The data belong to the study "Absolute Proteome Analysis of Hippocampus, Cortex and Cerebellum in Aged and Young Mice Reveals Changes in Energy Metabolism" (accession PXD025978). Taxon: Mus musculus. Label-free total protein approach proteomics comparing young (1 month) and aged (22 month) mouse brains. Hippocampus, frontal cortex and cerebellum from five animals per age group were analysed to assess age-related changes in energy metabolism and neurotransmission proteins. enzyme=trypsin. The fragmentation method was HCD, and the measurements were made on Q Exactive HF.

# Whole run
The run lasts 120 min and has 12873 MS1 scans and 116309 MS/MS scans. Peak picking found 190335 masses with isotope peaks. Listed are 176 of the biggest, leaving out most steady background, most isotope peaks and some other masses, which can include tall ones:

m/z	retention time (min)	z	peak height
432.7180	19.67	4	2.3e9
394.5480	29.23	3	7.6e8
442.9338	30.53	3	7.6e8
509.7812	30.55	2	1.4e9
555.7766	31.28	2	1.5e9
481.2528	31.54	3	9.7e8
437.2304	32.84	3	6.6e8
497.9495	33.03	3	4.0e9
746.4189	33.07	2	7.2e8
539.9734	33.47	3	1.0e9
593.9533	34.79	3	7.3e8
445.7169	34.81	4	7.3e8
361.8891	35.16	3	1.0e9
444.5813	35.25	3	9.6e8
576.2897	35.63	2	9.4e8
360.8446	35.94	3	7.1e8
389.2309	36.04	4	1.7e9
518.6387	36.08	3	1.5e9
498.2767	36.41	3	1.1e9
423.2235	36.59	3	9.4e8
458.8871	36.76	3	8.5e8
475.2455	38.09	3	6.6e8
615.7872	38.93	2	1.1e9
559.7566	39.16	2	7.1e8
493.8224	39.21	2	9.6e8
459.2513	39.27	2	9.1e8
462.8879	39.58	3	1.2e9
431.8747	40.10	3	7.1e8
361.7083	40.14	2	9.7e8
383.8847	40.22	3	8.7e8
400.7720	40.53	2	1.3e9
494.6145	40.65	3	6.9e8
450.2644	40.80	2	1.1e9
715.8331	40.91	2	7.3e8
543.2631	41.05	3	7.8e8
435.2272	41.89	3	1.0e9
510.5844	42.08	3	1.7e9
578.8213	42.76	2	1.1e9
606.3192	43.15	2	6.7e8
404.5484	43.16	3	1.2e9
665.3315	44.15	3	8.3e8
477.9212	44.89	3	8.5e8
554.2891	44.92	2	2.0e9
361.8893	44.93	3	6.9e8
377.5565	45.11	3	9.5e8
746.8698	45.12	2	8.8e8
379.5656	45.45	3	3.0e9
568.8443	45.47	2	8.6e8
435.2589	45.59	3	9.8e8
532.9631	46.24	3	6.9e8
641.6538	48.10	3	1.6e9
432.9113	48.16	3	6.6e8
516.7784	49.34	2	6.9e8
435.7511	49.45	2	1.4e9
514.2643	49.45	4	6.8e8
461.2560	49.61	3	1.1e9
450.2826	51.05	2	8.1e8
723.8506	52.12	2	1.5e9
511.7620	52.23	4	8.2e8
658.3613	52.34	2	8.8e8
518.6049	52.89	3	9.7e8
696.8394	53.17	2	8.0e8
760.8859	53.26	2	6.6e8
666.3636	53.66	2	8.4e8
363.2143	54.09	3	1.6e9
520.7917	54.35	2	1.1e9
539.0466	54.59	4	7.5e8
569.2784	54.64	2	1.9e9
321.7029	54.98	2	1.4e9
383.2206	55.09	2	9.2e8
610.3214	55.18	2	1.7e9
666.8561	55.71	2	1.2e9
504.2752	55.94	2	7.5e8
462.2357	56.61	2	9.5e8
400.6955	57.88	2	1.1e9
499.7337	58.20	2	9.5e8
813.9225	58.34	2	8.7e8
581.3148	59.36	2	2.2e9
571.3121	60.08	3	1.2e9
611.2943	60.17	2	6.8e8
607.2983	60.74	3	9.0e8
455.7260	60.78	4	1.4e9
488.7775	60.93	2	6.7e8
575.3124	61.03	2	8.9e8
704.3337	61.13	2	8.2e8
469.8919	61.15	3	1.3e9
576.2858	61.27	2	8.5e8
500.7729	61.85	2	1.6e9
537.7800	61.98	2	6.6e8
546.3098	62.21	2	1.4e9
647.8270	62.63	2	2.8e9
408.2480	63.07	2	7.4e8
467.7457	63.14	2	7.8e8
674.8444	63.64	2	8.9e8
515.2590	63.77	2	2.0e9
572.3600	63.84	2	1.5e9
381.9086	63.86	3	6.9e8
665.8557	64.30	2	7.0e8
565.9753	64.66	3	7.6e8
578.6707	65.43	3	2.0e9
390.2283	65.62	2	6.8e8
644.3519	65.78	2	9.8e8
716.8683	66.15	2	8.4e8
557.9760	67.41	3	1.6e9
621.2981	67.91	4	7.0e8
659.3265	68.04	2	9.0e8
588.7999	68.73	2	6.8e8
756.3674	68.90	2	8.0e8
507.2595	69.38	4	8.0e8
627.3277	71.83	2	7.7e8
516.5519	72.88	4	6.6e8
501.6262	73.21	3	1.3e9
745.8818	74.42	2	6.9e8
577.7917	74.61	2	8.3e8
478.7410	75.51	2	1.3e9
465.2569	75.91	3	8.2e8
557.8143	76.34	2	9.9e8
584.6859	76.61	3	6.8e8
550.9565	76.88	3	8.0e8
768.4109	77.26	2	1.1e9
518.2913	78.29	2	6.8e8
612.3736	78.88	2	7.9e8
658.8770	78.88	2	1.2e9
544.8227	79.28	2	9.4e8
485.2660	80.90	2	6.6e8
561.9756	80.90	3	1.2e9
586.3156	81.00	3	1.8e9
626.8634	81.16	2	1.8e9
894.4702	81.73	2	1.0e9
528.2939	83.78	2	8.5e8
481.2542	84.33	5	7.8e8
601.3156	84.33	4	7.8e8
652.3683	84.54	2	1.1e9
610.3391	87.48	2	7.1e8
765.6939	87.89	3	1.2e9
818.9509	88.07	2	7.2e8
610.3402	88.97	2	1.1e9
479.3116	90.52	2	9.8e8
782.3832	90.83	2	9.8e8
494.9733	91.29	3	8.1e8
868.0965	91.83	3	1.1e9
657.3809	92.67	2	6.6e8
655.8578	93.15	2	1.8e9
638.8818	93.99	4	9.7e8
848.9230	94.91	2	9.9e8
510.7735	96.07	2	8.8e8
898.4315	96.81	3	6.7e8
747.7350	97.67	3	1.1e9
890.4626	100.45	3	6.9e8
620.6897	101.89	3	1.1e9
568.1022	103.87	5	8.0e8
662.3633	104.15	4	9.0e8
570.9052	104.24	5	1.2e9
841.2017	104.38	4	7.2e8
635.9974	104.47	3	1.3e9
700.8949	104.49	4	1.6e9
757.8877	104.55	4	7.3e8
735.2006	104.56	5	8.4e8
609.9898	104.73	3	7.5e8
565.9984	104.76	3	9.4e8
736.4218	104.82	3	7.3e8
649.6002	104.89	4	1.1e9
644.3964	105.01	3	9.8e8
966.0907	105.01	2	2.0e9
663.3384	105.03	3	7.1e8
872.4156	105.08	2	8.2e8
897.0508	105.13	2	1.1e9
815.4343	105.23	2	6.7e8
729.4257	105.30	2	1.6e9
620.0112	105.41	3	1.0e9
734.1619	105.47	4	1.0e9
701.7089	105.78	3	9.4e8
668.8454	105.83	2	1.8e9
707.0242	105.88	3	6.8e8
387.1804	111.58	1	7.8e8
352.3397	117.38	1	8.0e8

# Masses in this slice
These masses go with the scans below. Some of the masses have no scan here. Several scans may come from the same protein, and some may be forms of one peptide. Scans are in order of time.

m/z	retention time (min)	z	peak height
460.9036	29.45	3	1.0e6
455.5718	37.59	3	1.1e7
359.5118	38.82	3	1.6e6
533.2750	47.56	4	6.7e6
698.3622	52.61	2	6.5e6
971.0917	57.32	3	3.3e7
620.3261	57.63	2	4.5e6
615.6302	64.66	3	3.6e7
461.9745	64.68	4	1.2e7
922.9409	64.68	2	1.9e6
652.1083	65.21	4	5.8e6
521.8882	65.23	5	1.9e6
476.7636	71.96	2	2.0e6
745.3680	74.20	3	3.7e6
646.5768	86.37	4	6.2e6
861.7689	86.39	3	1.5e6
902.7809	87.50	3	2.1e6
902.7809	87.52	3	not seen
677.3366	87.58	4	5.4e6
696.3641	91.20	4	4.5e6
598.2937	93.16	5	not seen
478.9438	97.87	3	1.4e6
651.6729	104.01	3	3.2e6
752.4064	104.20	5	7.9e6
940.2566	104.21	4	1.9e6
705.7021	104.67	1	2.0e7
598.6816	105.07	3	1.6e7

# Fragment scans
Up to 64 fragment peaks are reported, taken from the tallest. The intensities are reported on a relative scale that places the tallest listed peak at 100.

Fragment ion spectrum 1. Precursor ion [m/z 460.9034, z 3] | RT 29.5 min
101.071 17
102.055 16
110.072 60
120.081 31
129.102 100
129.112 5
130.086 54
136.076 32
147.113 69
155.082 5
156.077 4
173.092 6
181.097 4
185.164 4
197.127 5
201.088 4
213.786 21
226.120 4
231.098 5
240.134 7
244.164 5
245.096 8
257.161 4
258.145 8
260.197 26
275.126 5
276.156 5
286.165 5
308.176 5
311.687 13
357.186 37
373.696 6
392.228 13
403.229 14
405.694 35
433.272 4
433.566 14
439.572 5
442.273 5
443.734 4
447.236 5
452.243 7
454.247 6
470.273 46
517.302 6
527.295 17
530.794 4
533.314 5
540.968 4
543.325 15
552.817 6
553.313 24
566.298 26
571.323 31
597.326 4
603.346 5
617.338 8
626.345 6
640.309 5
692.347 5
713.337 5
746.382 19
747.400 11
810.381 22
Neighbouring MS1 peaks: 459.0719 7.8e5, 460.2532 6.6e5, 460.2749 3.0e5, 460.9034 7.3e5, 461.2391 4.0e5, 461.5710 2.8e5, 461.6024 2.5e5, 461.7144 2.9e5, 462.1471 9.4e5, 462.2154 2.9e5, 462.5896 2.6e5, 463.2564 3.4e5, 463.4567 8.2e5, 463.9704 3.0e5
Best candidate: RAEITPM[+15.9949]YGAQK, probability 0.99
Fragment matches:
147.113 → y1
403.229 → y4
566.298 → y5
713.337 → y6
810.381 → y7
405.694 → y7++
357.186 → b3
470.273 → b4
571.323 → b5
286.165 → b5++
129.102 → y1-H2O
130.086 → y1-NH3
257.161 → y2-H2O
258.145 → y2-NH3
746.382 → y7-CH4SO
373.696 → y7-CH4SO++
553.313 → b5-H2O
129.112 → a1
543.325 → a5
439.572 → p-CH4SO+++
173.092 → int AE-CO
201.088 → int AE
245.096 → int PM[+15.9949]
101.071 → Imm-Q
102.055 → Imm-E
136.076 → Imm-Y

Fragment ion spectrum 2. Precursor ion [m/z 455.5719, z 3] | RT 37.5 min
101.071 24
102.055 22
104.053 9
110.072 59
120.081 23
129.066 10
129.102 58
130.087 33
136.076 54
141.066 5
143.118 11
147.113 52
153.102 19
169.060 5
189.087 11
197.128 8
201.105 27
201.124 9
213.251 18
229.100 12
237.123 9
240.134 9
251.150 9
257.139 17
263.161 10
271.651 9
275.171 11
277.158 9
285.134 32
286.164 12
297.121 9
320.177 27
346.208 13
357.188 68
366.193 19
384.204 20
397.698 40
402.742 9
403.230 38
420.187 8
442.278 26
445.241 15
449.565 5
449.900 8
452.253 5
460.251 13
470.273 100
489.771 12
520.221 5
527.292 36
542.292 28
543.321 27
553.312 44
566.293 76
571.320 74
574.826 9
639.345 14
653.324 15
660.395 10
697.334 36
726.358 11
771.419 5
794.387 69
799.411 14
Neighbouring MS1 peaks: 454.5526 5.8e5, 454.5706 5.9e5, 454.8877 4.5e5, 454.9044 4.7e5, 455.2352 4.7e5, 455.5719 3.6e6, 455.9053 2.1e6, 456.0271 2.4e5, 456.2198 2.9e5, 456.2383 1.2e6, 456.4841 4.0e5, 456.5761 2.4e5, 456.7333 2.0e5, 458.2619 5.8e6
Compared with scan 1, this peptide measures about 15.99 Da lighter. The peaks in common include scan 1's b3, b4, b5, b5++, y1, y4 and y5. Moved by the same mass, divided by the ion's charge: that scan's y6 to 697.334, y7 to 794.387, y7++ to 397.698.
Best candidate: RAEITPMYGAQK, probability 0.99
Fragment matches:
147.113 → y1
275.171 → y2
346.208 → y3
403.230 → y4
566.293 → y5
697.334 → y6
794.387 → y7
397.698 → y7++
357.188 → b3
470.273 → b4
571.320 → b5
286.164 → b5++
799.411 → b7
129.102 → y1-H2O
130.087 → y1-NH3
553.312 → b5-H2O
277.158 → b5-H2O++
442.278 → a4
543.321 → a5
771.419 → a7
449.565 → p-H2O+++
449.900 → p-NH3+++
129.066 → int GA
201.105 → int PM-CO
229.100 → int PM
420.187 → int YGAQ
520.221 → int PMYGA
101.071 → Imm-Q
102.055 → Imm-E
104.053 → Imm-M
136.076 → Imm-Y

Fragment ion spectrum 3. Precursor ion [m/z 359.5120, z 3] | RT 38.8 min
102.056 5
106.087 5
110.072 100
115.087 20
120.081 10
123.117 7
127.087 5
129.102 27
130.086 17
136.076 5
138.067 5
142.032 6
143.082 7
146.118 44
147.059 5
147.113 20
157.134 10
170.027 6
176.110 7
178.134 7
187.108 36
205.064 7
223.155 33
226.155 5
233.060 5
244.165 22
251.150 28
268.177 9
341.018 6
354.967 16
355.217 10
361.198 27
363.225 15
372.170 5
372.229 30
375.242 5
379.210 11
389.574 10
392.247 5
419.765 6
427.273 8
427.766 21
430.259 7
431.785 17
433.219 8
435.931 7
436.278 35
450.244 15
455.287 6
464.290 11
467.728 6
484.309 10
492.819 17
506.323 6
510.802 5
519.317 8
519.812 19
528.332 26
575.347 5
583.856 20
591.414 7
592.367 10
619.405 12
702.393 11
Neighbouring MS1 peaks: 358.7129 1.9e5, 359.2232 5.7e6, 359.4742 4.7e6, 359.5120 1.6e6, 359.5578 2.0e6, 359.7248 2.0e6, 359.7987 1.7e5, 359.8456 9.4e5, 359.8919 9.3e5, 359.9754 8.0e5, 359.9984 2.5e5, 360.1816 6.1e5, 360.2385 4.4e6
Best candidate: AACESFHLAK, probability 0.90
Fragment matches:
147.113 → y1
702.393 → y6
467.728 → y8++
143.082 → b2
129.102 → y1-H2O
130.086 → y1-NH3
115.087 → a2
372.170 → int SFH
102.056 → Imm-E
110.072 → Imm-H
120.081 → Imm-F

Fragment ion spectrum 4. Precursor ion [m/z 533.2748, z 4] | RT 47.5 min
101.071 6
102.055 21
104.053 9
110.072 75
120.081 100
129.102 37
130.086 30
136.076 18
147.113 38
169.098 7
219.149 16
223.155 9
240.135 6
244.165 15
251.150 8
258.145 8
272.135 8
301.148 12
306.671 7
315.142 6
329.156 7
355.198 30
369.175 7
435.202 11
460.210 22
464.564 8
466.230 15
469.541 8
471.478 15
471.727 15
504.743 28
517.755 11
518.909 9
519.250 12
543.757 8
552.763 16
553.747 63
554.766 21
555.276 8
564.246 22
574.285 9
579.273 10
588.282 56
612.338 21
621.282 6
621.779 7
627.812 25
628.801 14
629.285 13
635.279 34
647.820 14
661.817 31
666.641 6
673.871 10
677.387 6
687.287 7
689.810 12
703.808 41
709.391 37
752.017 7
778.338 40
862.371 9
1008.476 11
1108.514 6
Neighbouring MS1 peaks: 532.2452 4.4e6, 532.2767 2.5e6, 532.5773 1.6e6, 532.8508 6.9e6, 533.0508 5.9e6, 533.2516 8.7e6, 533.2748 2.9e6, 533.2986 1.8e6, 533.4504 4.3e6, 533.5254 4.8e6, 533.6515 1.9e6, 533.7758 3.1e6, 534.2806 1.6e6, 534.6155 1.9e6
Best candidate: unknown

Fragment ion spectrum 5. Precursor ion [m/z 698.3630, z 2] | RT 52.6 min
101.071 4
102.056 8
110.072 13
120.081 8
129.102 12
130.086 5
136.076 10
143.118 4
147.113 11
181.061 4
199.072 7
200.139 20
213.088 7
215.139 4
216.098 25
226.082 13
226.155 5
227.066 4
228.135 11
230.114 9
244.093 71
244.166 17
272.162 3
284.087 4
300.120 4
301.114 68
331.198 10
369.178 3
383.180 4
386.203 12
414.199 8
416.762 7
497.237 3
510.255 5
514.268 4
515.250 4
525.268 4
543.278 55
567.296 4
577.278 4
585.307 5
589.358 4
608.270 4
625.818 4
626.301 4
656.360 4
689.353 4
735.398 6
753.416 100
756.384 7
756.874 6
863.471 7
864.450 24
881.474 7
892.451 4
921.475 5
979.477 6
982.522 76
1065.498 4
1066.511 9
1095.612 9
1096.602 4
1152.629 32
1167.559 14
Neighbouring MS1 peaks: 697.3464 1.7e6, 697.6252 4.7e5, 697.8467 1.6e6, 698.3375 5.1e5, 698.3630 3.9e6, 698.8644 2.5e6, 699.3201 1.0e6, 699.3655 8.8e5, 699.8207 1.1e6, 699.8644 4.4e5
Best candidate: NEGITQPLPDSPK, probability 0.99
Fragment matches:
147.113 → y1
244.166 → y2
331.198 → y3
543.278 → y5
656.360 → y6
753.416 → y7
881.474 → y8
982.522 → y9
1095.612 → y10
1152.629 → y11
244.093 → b2
301.114 → b3
414.199 → b4
515.250 → b5
129.102 → y1-H2O
130.086 → y1-NH3
226.155 → y2-H2O
525.268 → y5-H2O
735.398 → y7-H2O
863.471 → y8-H2O
864.450 → y8-NH3
226.082 → b2-H2O
227.066 → b2-NH3
284.087 → b3-NH3
497.237 → b5-H2O
216.098 → a2
386.203 → a4
689.353 → p-H2O++
213.088 → int PD
215.139 → int IT
230.114 → int TQ
272.162 → int GIT
300.120 → int PDS
510.255 → int PLPDS
101.071 → Imm-Q
102.056 → Imm-E

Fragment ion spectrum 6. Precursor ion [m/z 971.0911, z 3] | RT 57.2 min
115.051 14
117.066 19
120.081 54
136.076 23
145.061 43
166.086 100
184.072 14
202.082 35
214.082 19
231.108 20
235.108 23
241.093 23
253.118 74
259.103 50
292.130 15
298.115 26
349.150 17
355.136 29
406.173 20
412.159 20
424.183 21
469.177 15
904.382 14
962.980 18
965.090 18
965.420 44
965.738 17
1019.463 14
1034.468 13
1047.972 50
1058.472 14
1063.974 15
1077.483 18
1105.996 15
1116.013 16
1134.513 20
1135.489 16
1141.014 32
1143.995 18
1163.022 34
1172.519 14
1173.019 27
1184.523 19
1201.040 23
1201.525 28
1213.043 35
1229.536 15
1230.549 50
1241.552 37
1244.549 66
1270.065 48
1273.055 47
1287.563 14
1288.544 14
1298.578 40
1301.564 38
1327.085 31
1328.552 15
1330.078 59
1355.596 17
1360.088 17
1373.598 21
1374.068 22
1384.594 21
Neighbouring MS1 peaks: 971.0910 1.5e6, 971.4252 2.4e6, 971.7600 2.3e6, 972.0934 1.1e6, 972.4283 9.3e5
Best candidate: SGGGGGGGGSWGGRSNSGPYR[+28.0313]GGYGGGYGGGSF, probability 0.70 or SGGGGGGGGSWGGR[+28.0313]SNSGPYRGGYGGGYGGGSF, probability 0.05 or something else, probability 0.25
Fragment matches (top candidate):
166.086 → y1
253.118 → y2
424.183 → y5
1019.463 → y21++
1047.972 → y22++
1141.014 → y23++
1184.523 → y24++
1213.043 → y25++
1241.552 → y26++
1270.065 → y27++
1298.578 → y28++
1327.085 → y29++
1355.596 → y30++
145.061 → b2
202.082 → b3
259.103 → b4
1288.544 → b16
1077.483 → b24++
1105.996 → b25++
1134.513 → b26++
1163.022 → b27++
1244.549 → b28++
1273.055 → b29++
1301.564 → b30++
1330.078 → b31++
1373.598 → b32++
235.108 → y2-H2O
292.130 → y3-H2O
349.150 → y4-H2O
406.173 → y5-H2O
904.382 → y19-NH3++
184.072 → b3-H2O
241.093 → b4-H2O
298.115 → b5-H2O
355.136 → b6-H2O
412.159 → b7-H2O
469.177 → b8-H2O
117.066 → a2
231.108 → a4
965.090 → p-H2O+++
965.420 → p-NH3+++
115.051 → int GG
120.081 → Imm-F
136.076 → Imm-Y

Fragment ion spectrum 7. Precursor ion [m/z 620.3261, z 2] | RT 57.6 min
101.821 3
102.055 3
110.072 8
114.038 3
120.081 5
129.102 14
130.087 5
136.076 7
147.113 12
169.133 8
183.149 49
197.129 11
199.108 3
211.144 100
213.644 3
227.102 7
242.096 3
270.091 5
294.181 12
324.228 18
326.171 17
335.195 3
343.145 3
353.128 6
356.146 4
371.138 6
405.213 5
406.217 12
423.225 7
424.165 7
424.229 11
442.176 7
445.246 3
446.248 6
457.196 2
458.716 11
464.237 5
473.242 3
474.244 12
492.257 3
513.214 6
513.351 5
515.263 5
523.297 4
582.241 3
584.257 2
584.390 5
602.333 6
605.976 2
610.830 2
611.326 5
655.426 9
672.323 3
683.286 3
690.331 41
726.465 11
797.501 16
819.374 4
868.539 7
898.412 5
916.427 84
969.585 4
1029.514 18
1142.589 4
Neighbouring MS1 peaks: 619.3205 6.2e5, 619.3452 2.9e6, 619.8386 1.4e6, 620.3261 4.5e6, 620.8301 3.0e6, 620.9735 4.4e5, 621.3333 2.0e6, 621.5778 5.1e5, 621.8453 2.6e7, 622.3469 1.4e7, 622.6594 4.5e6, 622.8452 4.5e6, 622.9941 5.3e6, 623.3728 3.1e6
Best candidate: PLLPEPEETSK, probability 0.99
Fragment matches:
147.113 → y1
335.195 → y3
464.237 → y4
690.331 → y6
819.374 → y7
916.427 → y8
458.716 → y8++
1029.514 → y9
515.263 → y9++
1142.589 → y10
211.144 → b2
324.228 → b3
129.102 → y1-H2O
130.087 → y1-NH3
672.323 → y6-H2O
898.412 → y8-H2O
183.149 → a2
611.326 → p-H2O++
199.108 → int PE-CO
227.102 → int PE
356.146 → int EPE
457.196 → int PEET
582.241 → int PEPEE
683.286 → int PEPEET
102.055 → Imm-E

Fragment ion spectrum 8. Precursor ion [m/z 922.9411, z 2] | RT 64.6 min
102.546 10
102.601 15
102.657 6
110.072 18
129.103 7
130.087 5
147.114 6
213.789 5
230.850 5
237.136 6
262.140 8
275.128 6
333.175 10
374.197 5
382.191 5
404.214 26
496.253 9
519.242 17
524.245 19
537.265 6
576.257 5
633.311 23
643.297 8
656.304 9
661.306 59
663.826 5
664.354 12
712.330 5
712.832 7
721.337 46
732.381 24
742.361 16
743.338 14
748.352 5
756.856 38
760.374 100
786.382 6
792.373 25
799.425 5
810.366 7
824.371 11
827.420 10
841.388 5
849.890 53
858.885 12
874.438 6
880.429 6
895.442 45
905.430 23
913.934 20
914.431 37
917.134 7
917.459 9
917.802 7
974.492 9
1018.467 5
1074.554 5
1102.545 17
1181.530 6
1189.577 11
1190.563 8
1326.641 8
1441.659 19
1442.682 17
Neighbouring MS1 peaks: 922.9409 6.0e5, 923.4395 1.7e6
Best candidate: RGFGFVYFQSHDAADK, probability 0.99
Fragment matches:
147.114 → y1
262.140 → y2
333.175 → y3
404.214 → y4
519.242 → y5
656.304 → y6
743.338 → y7
1018.467 → y9
1181.530 → y10
664.354 → b6
827.420 → b7
974.492 → b8
1102.545 → b9
1189.577 → b10
1326.641 → b11
663.826 → b11++
1441.659 → b12
721.337 → b12++
756.856 → b13++
792.373 → b14++
849.890 → b15++
129.103 → y1-H2O
130.087 → y1-NH3
712.330 → b12-H2O++
712.832 → b12-NH3++
748.352 → b13-NH3++
841.388 → b15-NH3++
799.425 → a7
1074.554 → a9
913.934 → p-H2O++
914.431 → p-NH3++
110.072 → Imm-H

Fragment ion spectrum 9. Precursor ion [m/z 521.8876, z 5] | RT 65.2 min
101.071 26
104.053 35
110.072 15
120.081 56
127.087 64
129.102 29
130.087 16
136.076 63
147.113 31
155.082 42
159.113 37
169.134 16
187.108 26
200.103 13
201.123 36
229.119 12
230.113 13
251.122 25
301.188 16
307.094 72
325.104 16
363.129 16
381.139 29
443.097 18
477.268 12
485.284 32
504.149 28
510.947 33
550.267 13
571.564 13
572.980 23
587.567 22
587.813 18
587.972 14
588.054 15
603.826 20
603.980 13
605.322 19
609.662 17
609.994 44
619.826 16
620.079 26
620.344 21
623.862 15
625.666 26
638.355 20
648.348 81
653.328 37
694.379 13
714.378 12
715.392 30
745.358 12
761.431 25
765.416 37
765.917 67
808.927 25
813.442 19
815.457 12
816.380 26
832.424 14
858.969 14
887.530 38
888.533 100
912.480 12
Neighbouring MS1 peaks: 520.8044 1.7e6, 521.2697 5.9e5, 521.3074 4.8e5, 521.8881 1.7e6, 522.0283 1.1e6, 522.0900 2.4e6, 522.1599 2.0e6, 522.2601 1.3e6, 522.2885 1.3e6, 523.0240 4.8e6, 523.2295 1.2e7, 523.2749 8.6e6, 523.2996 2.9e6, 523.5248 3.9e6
Best candidate: NRTLYLQSVTSIEERTRPNLSK, probability 0.90
Fragment matches:
147.113 → y1
715.392 → y12++
477.268 → y12+++
765.917 → y13++
510.947 → y13+++
858.969 → y15++
572.980 → y15+++
485.284 → b4
648.348 → b5
761.431 → b6
129.102 → y1-H2O
130.087 → y1-NH3
808.927 → b14-H2O++
101.071 → Imm-Q
136.076 → Imm-Y

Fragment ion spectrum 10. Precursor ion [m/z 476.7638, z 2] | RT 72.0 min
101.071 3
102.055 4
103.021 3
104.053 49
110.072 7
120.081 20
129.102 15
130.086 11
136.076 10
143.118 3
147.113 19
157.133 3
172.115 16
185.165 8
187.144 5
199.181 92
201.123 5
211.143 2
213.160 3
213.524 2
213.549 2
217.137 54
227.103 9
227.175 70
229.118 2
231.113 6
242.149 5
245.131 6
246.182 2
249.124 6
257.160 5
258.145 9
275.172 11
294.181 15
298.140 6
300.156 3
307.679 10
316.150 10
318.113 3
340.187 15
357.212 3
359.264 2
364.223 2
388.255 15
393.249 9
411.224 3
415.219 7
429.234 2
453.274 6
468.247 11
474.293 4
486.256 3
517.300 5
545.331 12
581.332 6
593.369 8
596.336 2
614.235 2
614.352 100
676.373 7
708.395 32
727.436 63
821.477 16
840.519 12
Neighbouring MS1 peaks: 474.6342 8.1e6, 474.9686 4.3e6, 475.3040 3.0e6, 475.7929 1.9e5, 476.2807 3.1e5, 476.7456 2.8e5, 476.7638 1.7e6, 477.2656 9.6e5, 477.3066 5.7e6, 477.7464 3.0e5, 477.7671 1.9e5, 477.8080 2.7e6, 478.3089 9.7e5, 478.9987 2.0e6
Best candidate: MLDTVVFK, probability 0.99
Fragment matches:
147.113 → y1
294.181 → y2
393.249 → y3
593.369 → y5
708.395 → y6
821.477 → y7
245.131 → b2
129.102 → y1-H2O
130.086 → y1-NH3
217.137 → a2
468.247 → p-NH3++
298.140 → int DTV-H2O
316.150 → int DTV
415.219 → int DTVV
429.234 → int LDTV
104.053 → Imm-M
120.081 → Imm-F

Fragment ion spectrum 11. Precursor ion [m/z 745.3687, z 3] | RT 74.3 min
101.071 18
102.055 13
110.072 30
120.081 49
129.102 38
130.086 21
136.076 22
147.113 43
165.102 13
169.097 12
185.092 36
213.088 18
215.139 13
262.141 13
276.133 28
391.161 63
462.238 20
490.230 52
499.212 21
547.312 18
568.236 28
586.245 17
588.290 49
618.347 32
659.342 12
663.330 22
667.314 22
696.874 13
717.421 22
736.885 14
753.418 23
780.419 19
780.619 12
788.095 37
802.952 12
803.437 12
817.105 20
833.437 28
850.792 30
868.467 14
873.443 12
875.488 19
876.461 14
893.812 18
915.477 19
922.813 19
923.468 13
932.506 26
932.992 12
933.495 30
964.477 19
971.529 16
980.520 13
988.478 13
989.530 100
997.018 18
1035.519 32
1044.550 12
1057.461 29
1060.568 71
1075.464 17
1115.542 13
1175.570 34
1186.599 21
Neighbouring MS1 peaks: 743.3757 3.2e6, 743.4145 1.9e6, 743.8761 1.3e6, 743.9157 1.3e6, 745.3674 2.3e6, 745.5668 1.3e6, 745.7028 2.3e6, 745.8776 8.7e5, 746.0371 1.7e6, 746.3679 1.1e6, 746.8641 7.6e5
Best candidate: FQDVPSAGGESVAGGGTVATALDK, probability 0.99
Fragment matches:
147.113 → y1
262.141 → y2
547.312 → y5
618.347 → y6
717.421 → y7
875.488 → y9
932.506 → y10
989.530 → y11
1060.568 → y12
276.133 → b2
391.161 → b3
490.230 → b4
1075.464 → b11
129.102 → y1-H2O
130.086 → y1-NH3
915.477 → y10-NH3
971.529 → y11-H2O
1057.461 → b11-H2O
462.238 → a4
185.092 → int PS
101.071 → Imm-Q
102.055 → Imm-E
120.081 → Imm-F
Looks chimeric with: ADIGVAMGIAGSDVSK (2+, m/z 745.88): y7 663.330, y9 833.437, y10 964.477, y11 1035.519

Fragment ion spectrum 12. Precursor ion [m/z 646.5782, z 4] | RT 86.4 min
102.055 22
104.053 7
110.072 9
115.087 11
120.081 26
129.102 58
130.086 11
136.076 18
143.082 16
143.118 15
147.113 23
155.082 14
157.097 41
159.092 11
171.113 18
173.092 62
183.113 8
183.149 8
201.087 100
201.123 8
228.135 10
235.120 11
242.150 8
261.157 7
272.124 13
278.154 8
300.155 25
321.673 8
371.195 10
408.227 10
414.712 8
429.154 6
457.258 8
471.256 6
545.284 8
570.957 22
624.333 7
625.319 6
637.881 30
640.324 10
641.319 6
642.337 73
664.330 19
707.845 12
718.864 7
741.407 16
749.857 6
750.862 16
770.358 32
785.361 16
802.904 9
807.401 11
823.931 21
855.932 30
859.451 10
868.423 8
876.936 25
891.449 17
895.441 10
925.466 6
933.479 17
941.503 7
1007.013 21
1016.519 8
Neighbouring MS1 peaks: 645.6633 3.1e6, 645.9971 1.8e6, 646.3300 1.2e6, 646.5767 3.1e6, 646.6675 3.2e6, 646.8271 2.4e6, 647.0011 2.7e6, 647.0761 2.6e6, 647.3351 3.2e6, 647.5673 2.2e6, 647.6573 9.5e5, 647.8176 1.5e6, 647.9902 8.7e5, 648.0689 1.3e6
Best candidate: AEVAAEFLNDRVPNCNVVPHFNK, probability 0.99
Fragment matches:
147.113 → y1
261.157 → y2
408.227 → y3
545.284 → y4
642.337 → y5
321.673 → y5++
741.407 → y6
876.936 → y15++
933.479 → y16++
1007.013 → y17++
201.087 → b2
300.155 → b3
371.195 → b4
129.102 → y1-H2O
130.086 → y1-NH3
868.423 → y15-NH3++
173.092 → a2
115.087 → int AA-CO
143.082 → int AA
143.118 → int VA-CO
171.113 → int VA
228.135 → int LN
235.120 → int PH
242.150 → int VAA
272.124 → int AAE
429.154 → int PNCN
102.055 → Imm-E
110.072 → Imm-H
120.081 → Imm-F

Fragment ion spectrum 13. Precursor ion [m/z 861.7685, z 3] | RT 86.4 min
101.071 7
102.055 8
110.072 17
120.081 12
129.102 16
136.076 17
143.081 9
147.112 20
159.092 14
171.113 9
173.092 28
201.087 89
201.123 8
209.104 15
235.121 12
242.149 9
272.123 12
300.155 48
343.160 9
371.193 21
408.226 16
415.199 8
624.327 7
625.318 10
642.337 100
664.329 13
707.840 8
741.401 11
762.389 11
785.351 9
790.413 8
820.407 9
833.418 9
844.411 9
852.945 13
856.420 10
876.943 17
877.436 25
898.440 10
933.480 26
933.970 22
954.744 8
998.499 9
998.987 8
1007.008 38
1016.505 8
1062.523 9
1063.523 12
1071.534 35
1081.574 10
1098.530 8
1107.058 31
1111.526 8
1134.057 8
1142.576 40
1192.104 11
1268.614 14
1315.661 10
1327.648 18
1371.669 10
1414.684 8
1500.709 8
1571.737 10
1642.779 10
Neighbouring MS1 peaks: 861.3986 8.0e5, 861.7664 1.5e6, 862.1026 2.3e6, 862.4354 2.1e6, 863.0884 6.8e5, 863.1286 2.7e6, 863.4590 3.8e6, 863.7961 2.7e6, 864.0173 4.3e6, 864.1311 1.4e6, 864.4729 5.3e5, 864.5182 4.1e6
The same neutral mass as scan 12, in a different charge state and at about the same time. Shared peaks include scan 12's b4, y1, y3, y5, y6, y15++, y16++ and y17++.
Best candidate: AEVAAEFLNDRVPNCNVVPHFNK, probability 0.99
Fragment matches:
147.112 → y1
408.226 → y3
642.337 → y5
741.401 → y6
1268.614 → y11
762.389 → y13++
876.943 → y15++
933.480 → y16++
1007.008 → y17++
1071.534 → y18++
1107.058 → y19++
1142.576 → y20++
1192.104 → y21++
201.087 → b2
300.155 → b3
371.193 → b4
1315.661 → b12
129.102 → y1-H2O
625.318 → y5-NH3
998.499 → y17-NH3++
1062.523 → y18-H2O++
1098.530 → y19-NH3++
1134.057 → y20-NH3++
173.092 → a2
143.081 → int AA
171.113 → int VA
235.121 → int PH
242.149 → int VAA
272.123 → int AAE
343.160 → int LND
102.055 → Imm-E
110.072 → Imm-H
120.081 → Imm-F

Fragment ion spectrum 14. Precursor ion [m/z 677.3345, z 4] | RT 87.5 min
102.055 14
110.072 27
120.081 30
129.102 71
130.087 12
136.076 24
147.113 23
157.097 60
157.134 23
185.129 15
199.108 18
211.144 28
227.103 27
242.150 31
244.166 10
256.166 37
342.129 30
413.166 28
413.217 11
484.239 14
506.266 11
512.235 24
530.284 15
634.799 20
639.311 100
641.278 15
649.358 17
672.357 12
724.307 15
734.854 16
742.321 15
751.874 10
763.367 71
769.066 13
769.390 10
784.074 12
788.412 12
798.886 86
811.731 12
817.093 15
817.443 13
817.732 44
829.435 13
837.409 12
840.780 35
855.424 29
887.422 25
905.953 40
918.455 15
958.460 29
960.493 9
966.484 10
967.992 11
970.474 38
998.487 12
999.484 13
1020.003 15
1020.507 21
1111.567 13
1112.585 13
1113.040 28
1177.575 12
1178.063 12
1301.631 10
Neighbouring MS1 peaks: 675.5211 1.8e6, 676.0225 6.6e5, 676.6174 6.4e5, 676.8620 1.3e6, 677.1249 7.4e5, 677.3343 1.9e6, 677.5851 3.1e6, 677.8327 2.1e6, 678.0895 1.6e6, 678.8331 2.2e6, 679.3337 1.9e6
Best candidate: GVVPEDAVETLAGSLGTREADPEHEK, probability 0.99
Fragment matches:
147.113 → y1
413.217 → y3
639.311 → y5
634.799 → y11++
734.854 → y13++
763.367 → y14++
798.886 → y15++
855.424 → y16++
905.953 → y17++
970.474 → y18++
1020.003 → y19++
1113.040 → y21++
817.732 → y23+++
157.097 → b2
256.166 → b3
130.087 → y1-NH3
967.992 → b20-H2O++
129.102 → a2
157.134 → int LA-CO
185.129 → int LA
199.108 → int PE-CO
227.103 → int PE
242.150 → int LAG
342.129 → int PED
413.166 → int PEDA
512.235 → int PEDAV
641.278 → int PEDAVE
102.055 → Imm-E
110.072 → Imm-H
1020.507 → y19++ isotope

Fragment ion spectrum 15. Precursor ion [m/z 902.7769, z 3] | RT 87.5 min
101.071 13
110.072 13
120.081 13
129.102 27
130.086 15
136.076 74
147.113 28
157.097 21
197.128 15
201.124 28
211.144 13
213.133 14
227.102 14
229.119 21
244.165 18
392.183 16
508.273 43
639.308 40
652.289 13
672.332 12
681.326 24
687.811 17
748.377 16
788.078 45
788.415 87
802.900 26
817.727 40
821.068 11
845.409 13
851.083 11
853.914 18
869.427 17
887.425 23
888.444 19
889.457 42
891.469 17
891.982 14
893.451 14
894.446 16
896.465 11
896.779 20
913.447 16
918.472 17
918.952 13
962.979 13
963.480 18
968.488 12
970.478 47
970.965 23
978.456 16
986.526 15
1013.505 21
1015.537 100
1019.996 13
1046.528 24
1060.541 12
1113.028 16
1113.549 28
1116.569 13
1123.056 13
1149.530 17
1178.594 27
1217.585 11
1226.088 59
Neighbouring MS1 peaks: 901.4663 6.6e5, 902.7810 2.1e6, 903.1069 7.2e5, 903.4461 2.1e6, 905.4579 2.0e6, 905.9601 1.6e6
The same neutral mass as scan 14, at another charge and at about the same time. The peaks in common include that scan's b2, y1, y5, y18++, y19++, y21++ and y23+++.
Best candidate: GVVPEDAVETLAGSLGTREADPEHEK, probability 0.90
Fragment matches:
147.113 → y1
639.308 → y5
970.478 → y18++
1019.996 → y19++
1113.028 → y21++
1226.088 → y23++
817.727 → y23+++
157.097 → b2
130.086 → y1-NH3
1046.528 → y20-H2O++
1217.585 → y23-NH3++
968.488 → b20-NH3++
129.102 → a2
896.779 → p-H2O+++
110.072 → Imm-H

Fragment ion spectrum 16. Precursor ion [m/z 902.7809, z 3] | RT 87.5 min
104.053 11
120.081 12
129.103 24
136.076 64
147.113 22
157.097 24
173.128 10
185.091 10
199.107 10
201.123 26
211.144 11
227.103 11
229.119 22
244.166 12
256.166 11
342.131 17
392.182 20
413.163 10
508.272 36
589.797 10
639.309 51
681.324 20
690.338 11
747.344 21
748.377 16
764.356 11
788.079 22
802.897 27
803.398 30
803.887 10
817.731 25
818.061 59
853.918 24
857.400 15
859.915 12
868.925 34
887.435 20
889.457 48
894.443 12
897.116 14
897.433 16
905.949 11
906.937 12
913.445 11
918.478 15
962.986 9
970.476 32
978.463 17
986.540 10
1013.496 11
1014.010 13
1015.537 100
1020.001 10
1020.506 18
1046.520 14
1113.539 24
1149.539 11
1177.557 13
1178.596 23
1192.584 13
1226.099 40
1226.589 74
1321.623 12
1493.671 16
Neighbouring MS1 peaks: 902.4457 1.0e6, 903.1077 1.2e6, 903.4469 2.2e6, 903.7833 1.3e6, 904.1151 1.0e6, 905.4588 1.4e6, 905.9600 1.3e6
The same neutral mass as scan 14, in a different charge state and at about the same time. Shared peaks include that scan's b2, b3, y1, y5, y17++, y18++, y19++ and y23+++.
Best candidate: GVVPEDAVETLAGSLGTREADPEHEK, probability 0.90
Fragment matches:
147.113 → y1
639.309 → y5
905.949 → y17++
970.476 → y18++
1020.001 → y19++
1177.557 → y22++
817.731 → y23+++
157.097 → b2
256.166 → b3
897.433 → y17-NH3++
1046.520 → y20-H2O++
129.103 → a2
342.131 → int PED
818.061 → y23+++ isotope
1020.506 → y19++ isotope

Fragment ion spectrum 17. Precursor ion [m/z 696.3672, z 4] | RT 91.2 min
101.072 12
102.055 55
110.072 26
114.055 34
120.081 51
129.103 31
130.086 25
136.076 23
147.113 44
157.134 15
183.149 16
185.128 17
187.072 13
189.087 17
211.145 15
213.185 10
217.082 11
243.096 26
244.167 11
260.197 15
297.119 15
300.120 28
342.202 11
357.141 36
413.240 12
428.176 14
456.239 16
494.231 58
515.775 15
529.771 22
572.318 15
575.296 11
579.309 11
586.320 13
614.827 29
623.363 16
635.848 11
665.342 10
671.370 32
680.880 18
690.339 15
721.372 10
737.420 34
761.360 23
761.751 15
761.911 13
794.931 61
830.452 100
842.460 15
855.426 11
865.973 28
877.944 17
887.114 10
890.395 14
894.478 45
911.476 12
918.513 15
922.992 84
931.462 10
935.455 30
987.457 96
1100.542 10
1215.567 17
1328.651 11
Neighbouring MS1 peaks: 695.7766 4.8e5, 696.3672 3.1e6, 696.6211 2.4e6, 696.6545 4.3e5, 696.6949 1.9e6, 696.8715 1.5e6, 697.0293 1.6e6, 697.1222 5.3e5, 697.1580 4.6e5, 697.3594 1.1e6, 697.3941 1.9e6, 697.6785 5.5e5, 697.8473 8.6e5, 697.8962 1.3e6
Best candidate: LPLTRSQNNFVAILDLPEGEHQYK, probability 0.99
Fragment matches:
147.113 → y1
575.296 → y4
761.360 → y6
890.395 → y7
987.457 → y8
494.231 → y8++
1100.542 → y9
1215.567 → y10
1328.651 → y11
721.372 → y12++
211.145 → b2
586.320 → b10++
635.848 → b11++
671.370 → b12++
129.103 → y1-H2O
130.086 → y1-NH3
183.149 → a2
342.202 → int ILD
413.240 → int AILD
101.072 → Imm-Q
102.055 → Imm-E
110.072 → Imm-H
120.081 → Imm-F
136.076 → Imm-Y

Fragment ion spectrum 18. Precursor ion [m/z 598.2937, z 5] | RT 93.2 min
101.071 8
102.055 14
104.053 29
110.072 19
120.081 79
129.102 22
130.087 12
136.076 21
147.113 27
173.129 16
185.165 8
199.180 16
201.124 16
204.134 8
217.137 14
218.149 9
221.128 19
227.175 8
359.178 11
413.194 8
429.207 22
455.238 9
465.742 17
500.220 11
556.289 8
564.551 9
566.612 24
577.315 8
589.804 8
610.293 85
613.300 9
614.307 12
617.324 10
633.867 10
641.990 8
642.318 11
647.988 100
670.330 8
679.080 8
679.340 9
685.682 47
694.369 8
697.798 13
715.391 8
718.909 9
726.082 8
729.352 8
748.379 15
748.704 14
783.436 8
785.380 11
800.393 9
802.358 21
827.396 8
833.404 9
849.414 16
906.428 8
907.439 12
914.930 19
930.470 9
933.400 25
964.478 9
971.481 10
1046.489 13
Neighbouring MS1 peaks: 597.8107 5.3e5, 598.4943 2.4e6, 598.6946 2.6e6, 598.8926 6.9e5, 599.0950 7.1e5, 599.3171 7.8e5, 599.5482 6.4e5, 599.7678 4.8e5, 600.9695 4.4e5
Best candidate: FQHQGFGMLLMEEAERIAREEHGSGK, probability 0.90
Fragment matches:
147.113 → y1
204.134 → y2
849.414 → y15++
566.612 → y15+++
914.930 → y16++
610.293 → y16+++
971.481 → y17++
647.988 → y17+++
685.682 → y18+++
413.194 → b3
802.358 → b7
933.400 → b8
1046.489 → b9
129.102 → y1-H2O
130.087 → y1-NH3
906.428 → y16-NH3++
199.180 → int LL-CO
227.175 → int LL
101.071 → Imm-Q
102.055 → Imm-E
104.053 → Imm-M
110.072 → Imm-H
120.081 → Imm-F

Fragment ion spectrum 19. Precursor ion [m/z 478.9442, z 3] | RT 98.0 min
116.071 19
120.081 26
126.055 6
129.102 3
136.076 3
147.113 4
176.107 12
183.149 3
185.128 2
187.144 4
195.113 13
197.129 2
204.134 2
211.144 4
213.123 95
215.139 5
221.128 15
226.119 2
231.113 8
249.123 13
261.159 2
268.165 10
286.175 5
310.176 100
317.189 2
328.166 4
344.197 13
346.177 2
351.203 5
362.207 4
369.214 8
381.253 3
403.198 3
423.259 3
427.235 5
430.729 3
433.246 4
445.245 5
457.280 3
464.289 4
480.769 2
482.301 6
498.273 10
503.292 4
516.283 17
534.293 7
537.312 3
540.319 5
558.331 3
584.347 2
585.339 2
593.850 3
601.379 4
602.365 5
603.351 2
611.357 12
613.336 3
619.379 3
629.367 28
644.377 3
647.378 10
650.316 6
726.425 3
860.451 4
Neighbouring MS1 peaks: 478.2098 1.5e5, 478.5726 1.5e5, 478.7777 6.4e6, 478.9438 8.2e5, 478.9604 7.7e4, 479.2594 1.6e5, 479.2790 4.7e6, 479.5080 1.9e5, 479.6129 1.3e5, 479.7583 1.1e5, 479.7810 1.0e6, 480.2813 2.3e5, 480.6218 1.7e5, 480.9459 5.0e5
Best candidate: FTLLALRDLGMGK, probability 0.99
Fragment matches:
147.113 → y1
204.134 → y2
445.245 → y8++
480.769 → y9++
537.312 → y10++
593.850 → y11++
644.377 → y12++
249.123 → b2
362.207 → b3
129.102 → y1-H2O
585.339 → y11-NH3++
231.113 → b2-H2O
344.197 → b3-H2O
457.280 → b4-H2O
221.128 → a2
120.081 → Imm-F

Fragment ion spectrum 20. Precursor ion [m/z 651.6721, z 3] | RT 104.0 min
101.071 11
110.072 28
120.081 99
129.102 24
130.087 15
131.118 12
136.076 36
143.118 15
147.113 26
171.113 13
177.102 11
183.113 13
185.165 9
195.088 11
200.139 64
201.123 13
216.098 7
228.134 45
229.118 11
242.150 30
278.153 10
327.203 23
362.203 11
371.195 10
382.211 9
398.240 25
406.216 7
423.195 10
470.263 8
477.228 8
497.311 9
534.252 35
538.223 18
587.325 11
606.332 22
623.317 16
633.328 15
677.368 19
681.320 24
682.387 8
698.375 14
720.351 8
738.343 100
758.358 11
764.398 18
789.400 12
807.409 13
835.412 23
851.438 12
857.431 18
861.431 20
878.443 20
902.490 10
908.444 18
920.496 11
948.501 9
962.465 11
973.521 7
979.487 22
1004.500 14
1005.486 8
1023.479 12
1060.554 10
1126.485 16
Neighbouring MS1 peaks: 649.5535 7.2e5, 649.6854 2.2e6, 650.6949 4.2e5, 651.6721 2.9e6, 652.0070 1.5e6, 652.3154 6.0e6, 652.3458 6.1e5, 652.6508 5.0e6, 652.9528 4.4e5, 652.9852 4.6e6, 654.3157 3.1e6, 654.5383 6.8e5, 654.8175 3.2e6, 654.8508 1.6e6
Best candidate: LQEVLDYLTNSASLQMK, probability 0.99
Fragment matches:
147.113 → y1
278.153 → y2
406.216 → y3
606.332 → y5
677.368 → y6
764.398 → y7
878.443 → y8
979.487 → y9
242.150 → b2
371.195 → b3
470.263 → b4
698.375 → b6
861.431 → b7
129.102 → y1-H2O
130.087 → y1-NH3
962.465 → y9-NH3
101.071 → Imm-Q
136.076 → Imm-Y
Looks chimeric with: NIVAVGAGFCDGLGFGDNTK (3+, m/z 652.32): b2 228.134, b3 327.203, y3 362.203, b4 398.240, b5 497.311, y5 534.252, y6 681.320, b8 682.387, y7 738.343, y10 1023.479, y11 1126.485

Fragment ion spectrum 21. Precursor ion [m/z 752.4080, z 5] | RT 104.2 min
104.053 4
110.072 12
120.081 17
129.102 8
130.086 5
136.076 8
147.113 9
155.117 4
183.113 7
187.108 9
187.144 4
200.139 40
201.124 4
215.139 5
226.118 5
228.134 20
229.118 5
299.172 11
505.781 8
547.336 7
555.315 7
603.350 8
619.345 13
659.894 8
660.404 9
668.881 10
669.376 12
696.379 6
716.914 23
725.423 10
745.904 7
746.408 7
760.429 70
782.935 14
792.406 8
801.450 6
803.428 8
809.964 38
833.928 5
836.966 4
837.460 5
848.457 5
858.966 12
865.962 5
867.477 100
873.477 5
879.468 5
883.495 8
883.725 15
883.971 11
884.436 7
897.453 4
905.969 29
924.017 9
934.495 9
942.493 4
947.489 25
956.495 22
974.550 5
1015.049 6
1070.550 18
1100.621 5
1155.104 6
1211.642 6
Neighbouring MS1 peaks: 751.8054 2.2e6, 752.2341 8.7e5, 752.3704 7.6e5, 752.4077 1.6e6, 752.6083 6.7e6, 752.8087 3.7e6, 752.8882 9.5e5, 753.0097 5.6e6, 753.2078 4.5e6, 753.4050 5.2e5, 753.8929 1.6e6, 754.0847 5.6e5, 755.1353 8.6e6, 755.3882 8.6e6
Best candidate: NLALSGFRQIHVIDMDTIDVSNLNRQFLFRPK, probability 0.99
Fragment matches:
147.113 → y1
547.336 → y4
603.350 → y9++
659.894 → y10++
716.914 → y11++
760.429 → y12++
809.964 → y13++
867.477 → y14++
924.017 → y15++
974.550 → y16++
1155.104 → y19++
1211.642 → y20++
228.134 → b2
299.172 → b3
1100.621 → b10
619.345 → b11++
668.881 → b12++
725.423 → b13++
782.935 → b14++
848.457 → b15++
905.969 → b16++
956.495 → b17++
1070.550 → b19++
129.102 → y1-H2O
130.086 → y1-NH3
801.450 → y13-NH3++
858.966 → y14-NH3++
897.453 → b16-NH3++
947.489 → b17-H2O++
200.139 → a2
183.113 → int LS-H2O
187.108 → int VS
187.144 → int TI-CO
201.124 → int LS
215.139 → int TI
229.118 → int ID
104.053 → Imm-M
110.072 → Imm-H
120.081 → Imm-F
669.376 → b12++ isotope

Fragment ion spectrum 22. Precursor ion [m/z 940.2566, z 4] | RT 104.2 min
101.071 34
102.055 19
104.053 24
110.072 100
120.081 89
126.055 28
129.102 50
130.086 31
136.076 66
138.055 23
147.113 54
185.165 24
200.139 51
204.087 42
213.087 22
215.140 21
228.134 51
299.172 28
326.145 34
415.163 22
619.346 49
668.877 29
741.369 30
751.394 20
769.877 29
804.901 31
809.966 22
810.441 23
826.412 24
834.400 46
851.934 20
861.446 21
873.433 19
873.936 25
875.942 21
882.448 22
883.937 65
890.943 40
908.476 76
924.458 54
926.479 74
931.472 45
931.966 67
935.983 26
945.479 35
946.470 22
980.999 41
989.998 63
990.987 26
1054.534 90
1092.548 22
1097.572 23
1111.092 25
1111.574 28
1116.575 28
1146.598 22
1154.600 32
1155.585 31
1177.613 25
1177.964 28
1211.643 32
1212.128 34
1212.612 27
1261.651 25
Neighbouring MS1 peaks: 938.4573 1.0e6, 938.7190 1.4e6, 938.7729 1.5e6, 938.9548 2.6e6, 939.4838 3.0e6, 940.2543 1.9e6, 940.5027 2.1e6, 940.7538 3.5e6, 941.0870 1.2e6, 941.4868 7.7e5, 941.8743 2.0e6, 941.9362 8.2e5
Same neutral mass as scan 21, in a different charge state and at about the same time. Shared peaks include that scan's b2, b3, b11++, b12++, y1, y13++ and y20++.
Best candidate: NLALSGFRQIHVIDMDTIDVSNLNRQFLFRPK, probability 0.60 or something else, probability 0.40
Fragment matches:
147.113 → y1
809.966 → y13++
1097.572 → y18++
1211.643 → y20++
1177.613 → y30+++
228.134 → b2
299.172 → b3
619.346 → b11++
668.877 → b12++
129.102 → y1-H2O
130.086 → y1-NH3
1111.092 → b20-H2O++
1111.574 → b20-NH3++
1154.600 → b21-H2O++
200.139 → a2
935.983 → p-NH3++++
101.071 → Imm-Q
104.053 → Imm-M
110.072 → Imm-H
120.081 → Imm-F

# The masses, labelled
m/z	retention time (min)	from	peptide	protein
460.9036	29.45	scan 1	RAEITPM[+15.9949]YGAQK	Ghitm
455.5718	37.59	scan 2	RAEITPMYGAQK	Ghitm
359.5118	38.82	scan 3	AACESFHLAK	Elp3
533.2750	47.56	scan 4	no label	-
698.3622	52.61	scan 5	NEGITQPLPDSPK	Cast
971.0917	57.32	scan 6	SGGGGGGGGSWGGRSNSGPYR[+28.0313]GGYGGGYGGGSF (uncertain)	Hnrnpa0, if the peptide is right
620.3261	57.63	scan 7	PLLPEPEETSK	Cast
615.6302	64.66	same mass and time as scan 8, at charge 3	RGFGFVYFQSHDAADK	Hnrnpa0
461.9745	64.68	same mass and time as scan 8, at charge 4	RGFGFVYFQSHDAADK	Hnrnpa0
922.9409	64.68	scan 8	RGFGFVYFQSHDAADK	Hnrnpa0
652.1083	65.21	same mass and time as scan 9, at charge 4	NRTLYLQSVTSIEERTRPNLSK	Uba3
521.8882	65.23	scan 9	NRTLYLQSVTSIEERTRPNLSK	Uba3
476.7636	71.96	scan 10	MLDTVVFK	Psmd14
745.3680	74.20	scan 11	FQDVPSAGGESVAGGGTVATALDK	Cast
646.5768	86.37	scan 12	AEVAAEFLNDRVPNCNVVPHFNK	Uba3
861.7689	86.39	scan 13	AEVAAEFLNDRVPNCNVVPHFNK	Uba3
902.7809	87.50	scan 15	GVVPEDAVETLAGSLGTREADPEHEK	Cast
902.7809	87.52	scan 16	GVVPEDAVETLAGSLGTREADPEHEK	Cast
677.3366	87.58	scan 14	GVVPEDAVETLAGSLGTREADPEHEK	Cast
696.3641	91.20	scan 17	LPLTRSQNNFVAILDLPEGEHQYK	Prkab1
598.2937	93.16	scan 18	FQHQGFGMLLMEEAERIAREEHGSGK	Elp3
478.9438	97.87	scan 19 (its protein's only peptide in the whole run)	FTLLALRDLGMGK	Cyp2s1 (rests on one peptide)
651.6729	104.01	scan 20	LQEVLDYLTNSASLQMK	Uba3
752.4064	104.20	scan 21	NLALSGFRQIHVIDMDTIDVSNLNRQFLFRPK	Uba3
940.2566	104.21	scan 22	NLALSGFRQIHVIDMDTIDVSNLNRQFLFRPK (uncertain)	Uba3, if the peptide is right
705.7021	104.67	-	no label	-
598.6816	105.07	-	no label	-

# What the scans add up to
- Scans 3 and 18: 2 peptides of Elongator complex protein 3 (Elp3, Q9CZX0). These scans cover residues 266-275 and 492-517 of its 547 residues.
- Scans 5, 7, 11, 14, 15 and 16: 4 peptides of Calpastatin (Cast, P51125). These scans cover residues 181-204, 293-305, 431-441 and 505-530 of its 788 residues.
- Scans 9, 12, 13, 20 and 21: 4 peptides of NEDD8-activating enzyme E1 catalytic subunit (Uba3, Q8C878). These scans cover residues 87-118, 125-147, 382-398 and 410-431 of its 462 residues. Scan 22 may belong here too.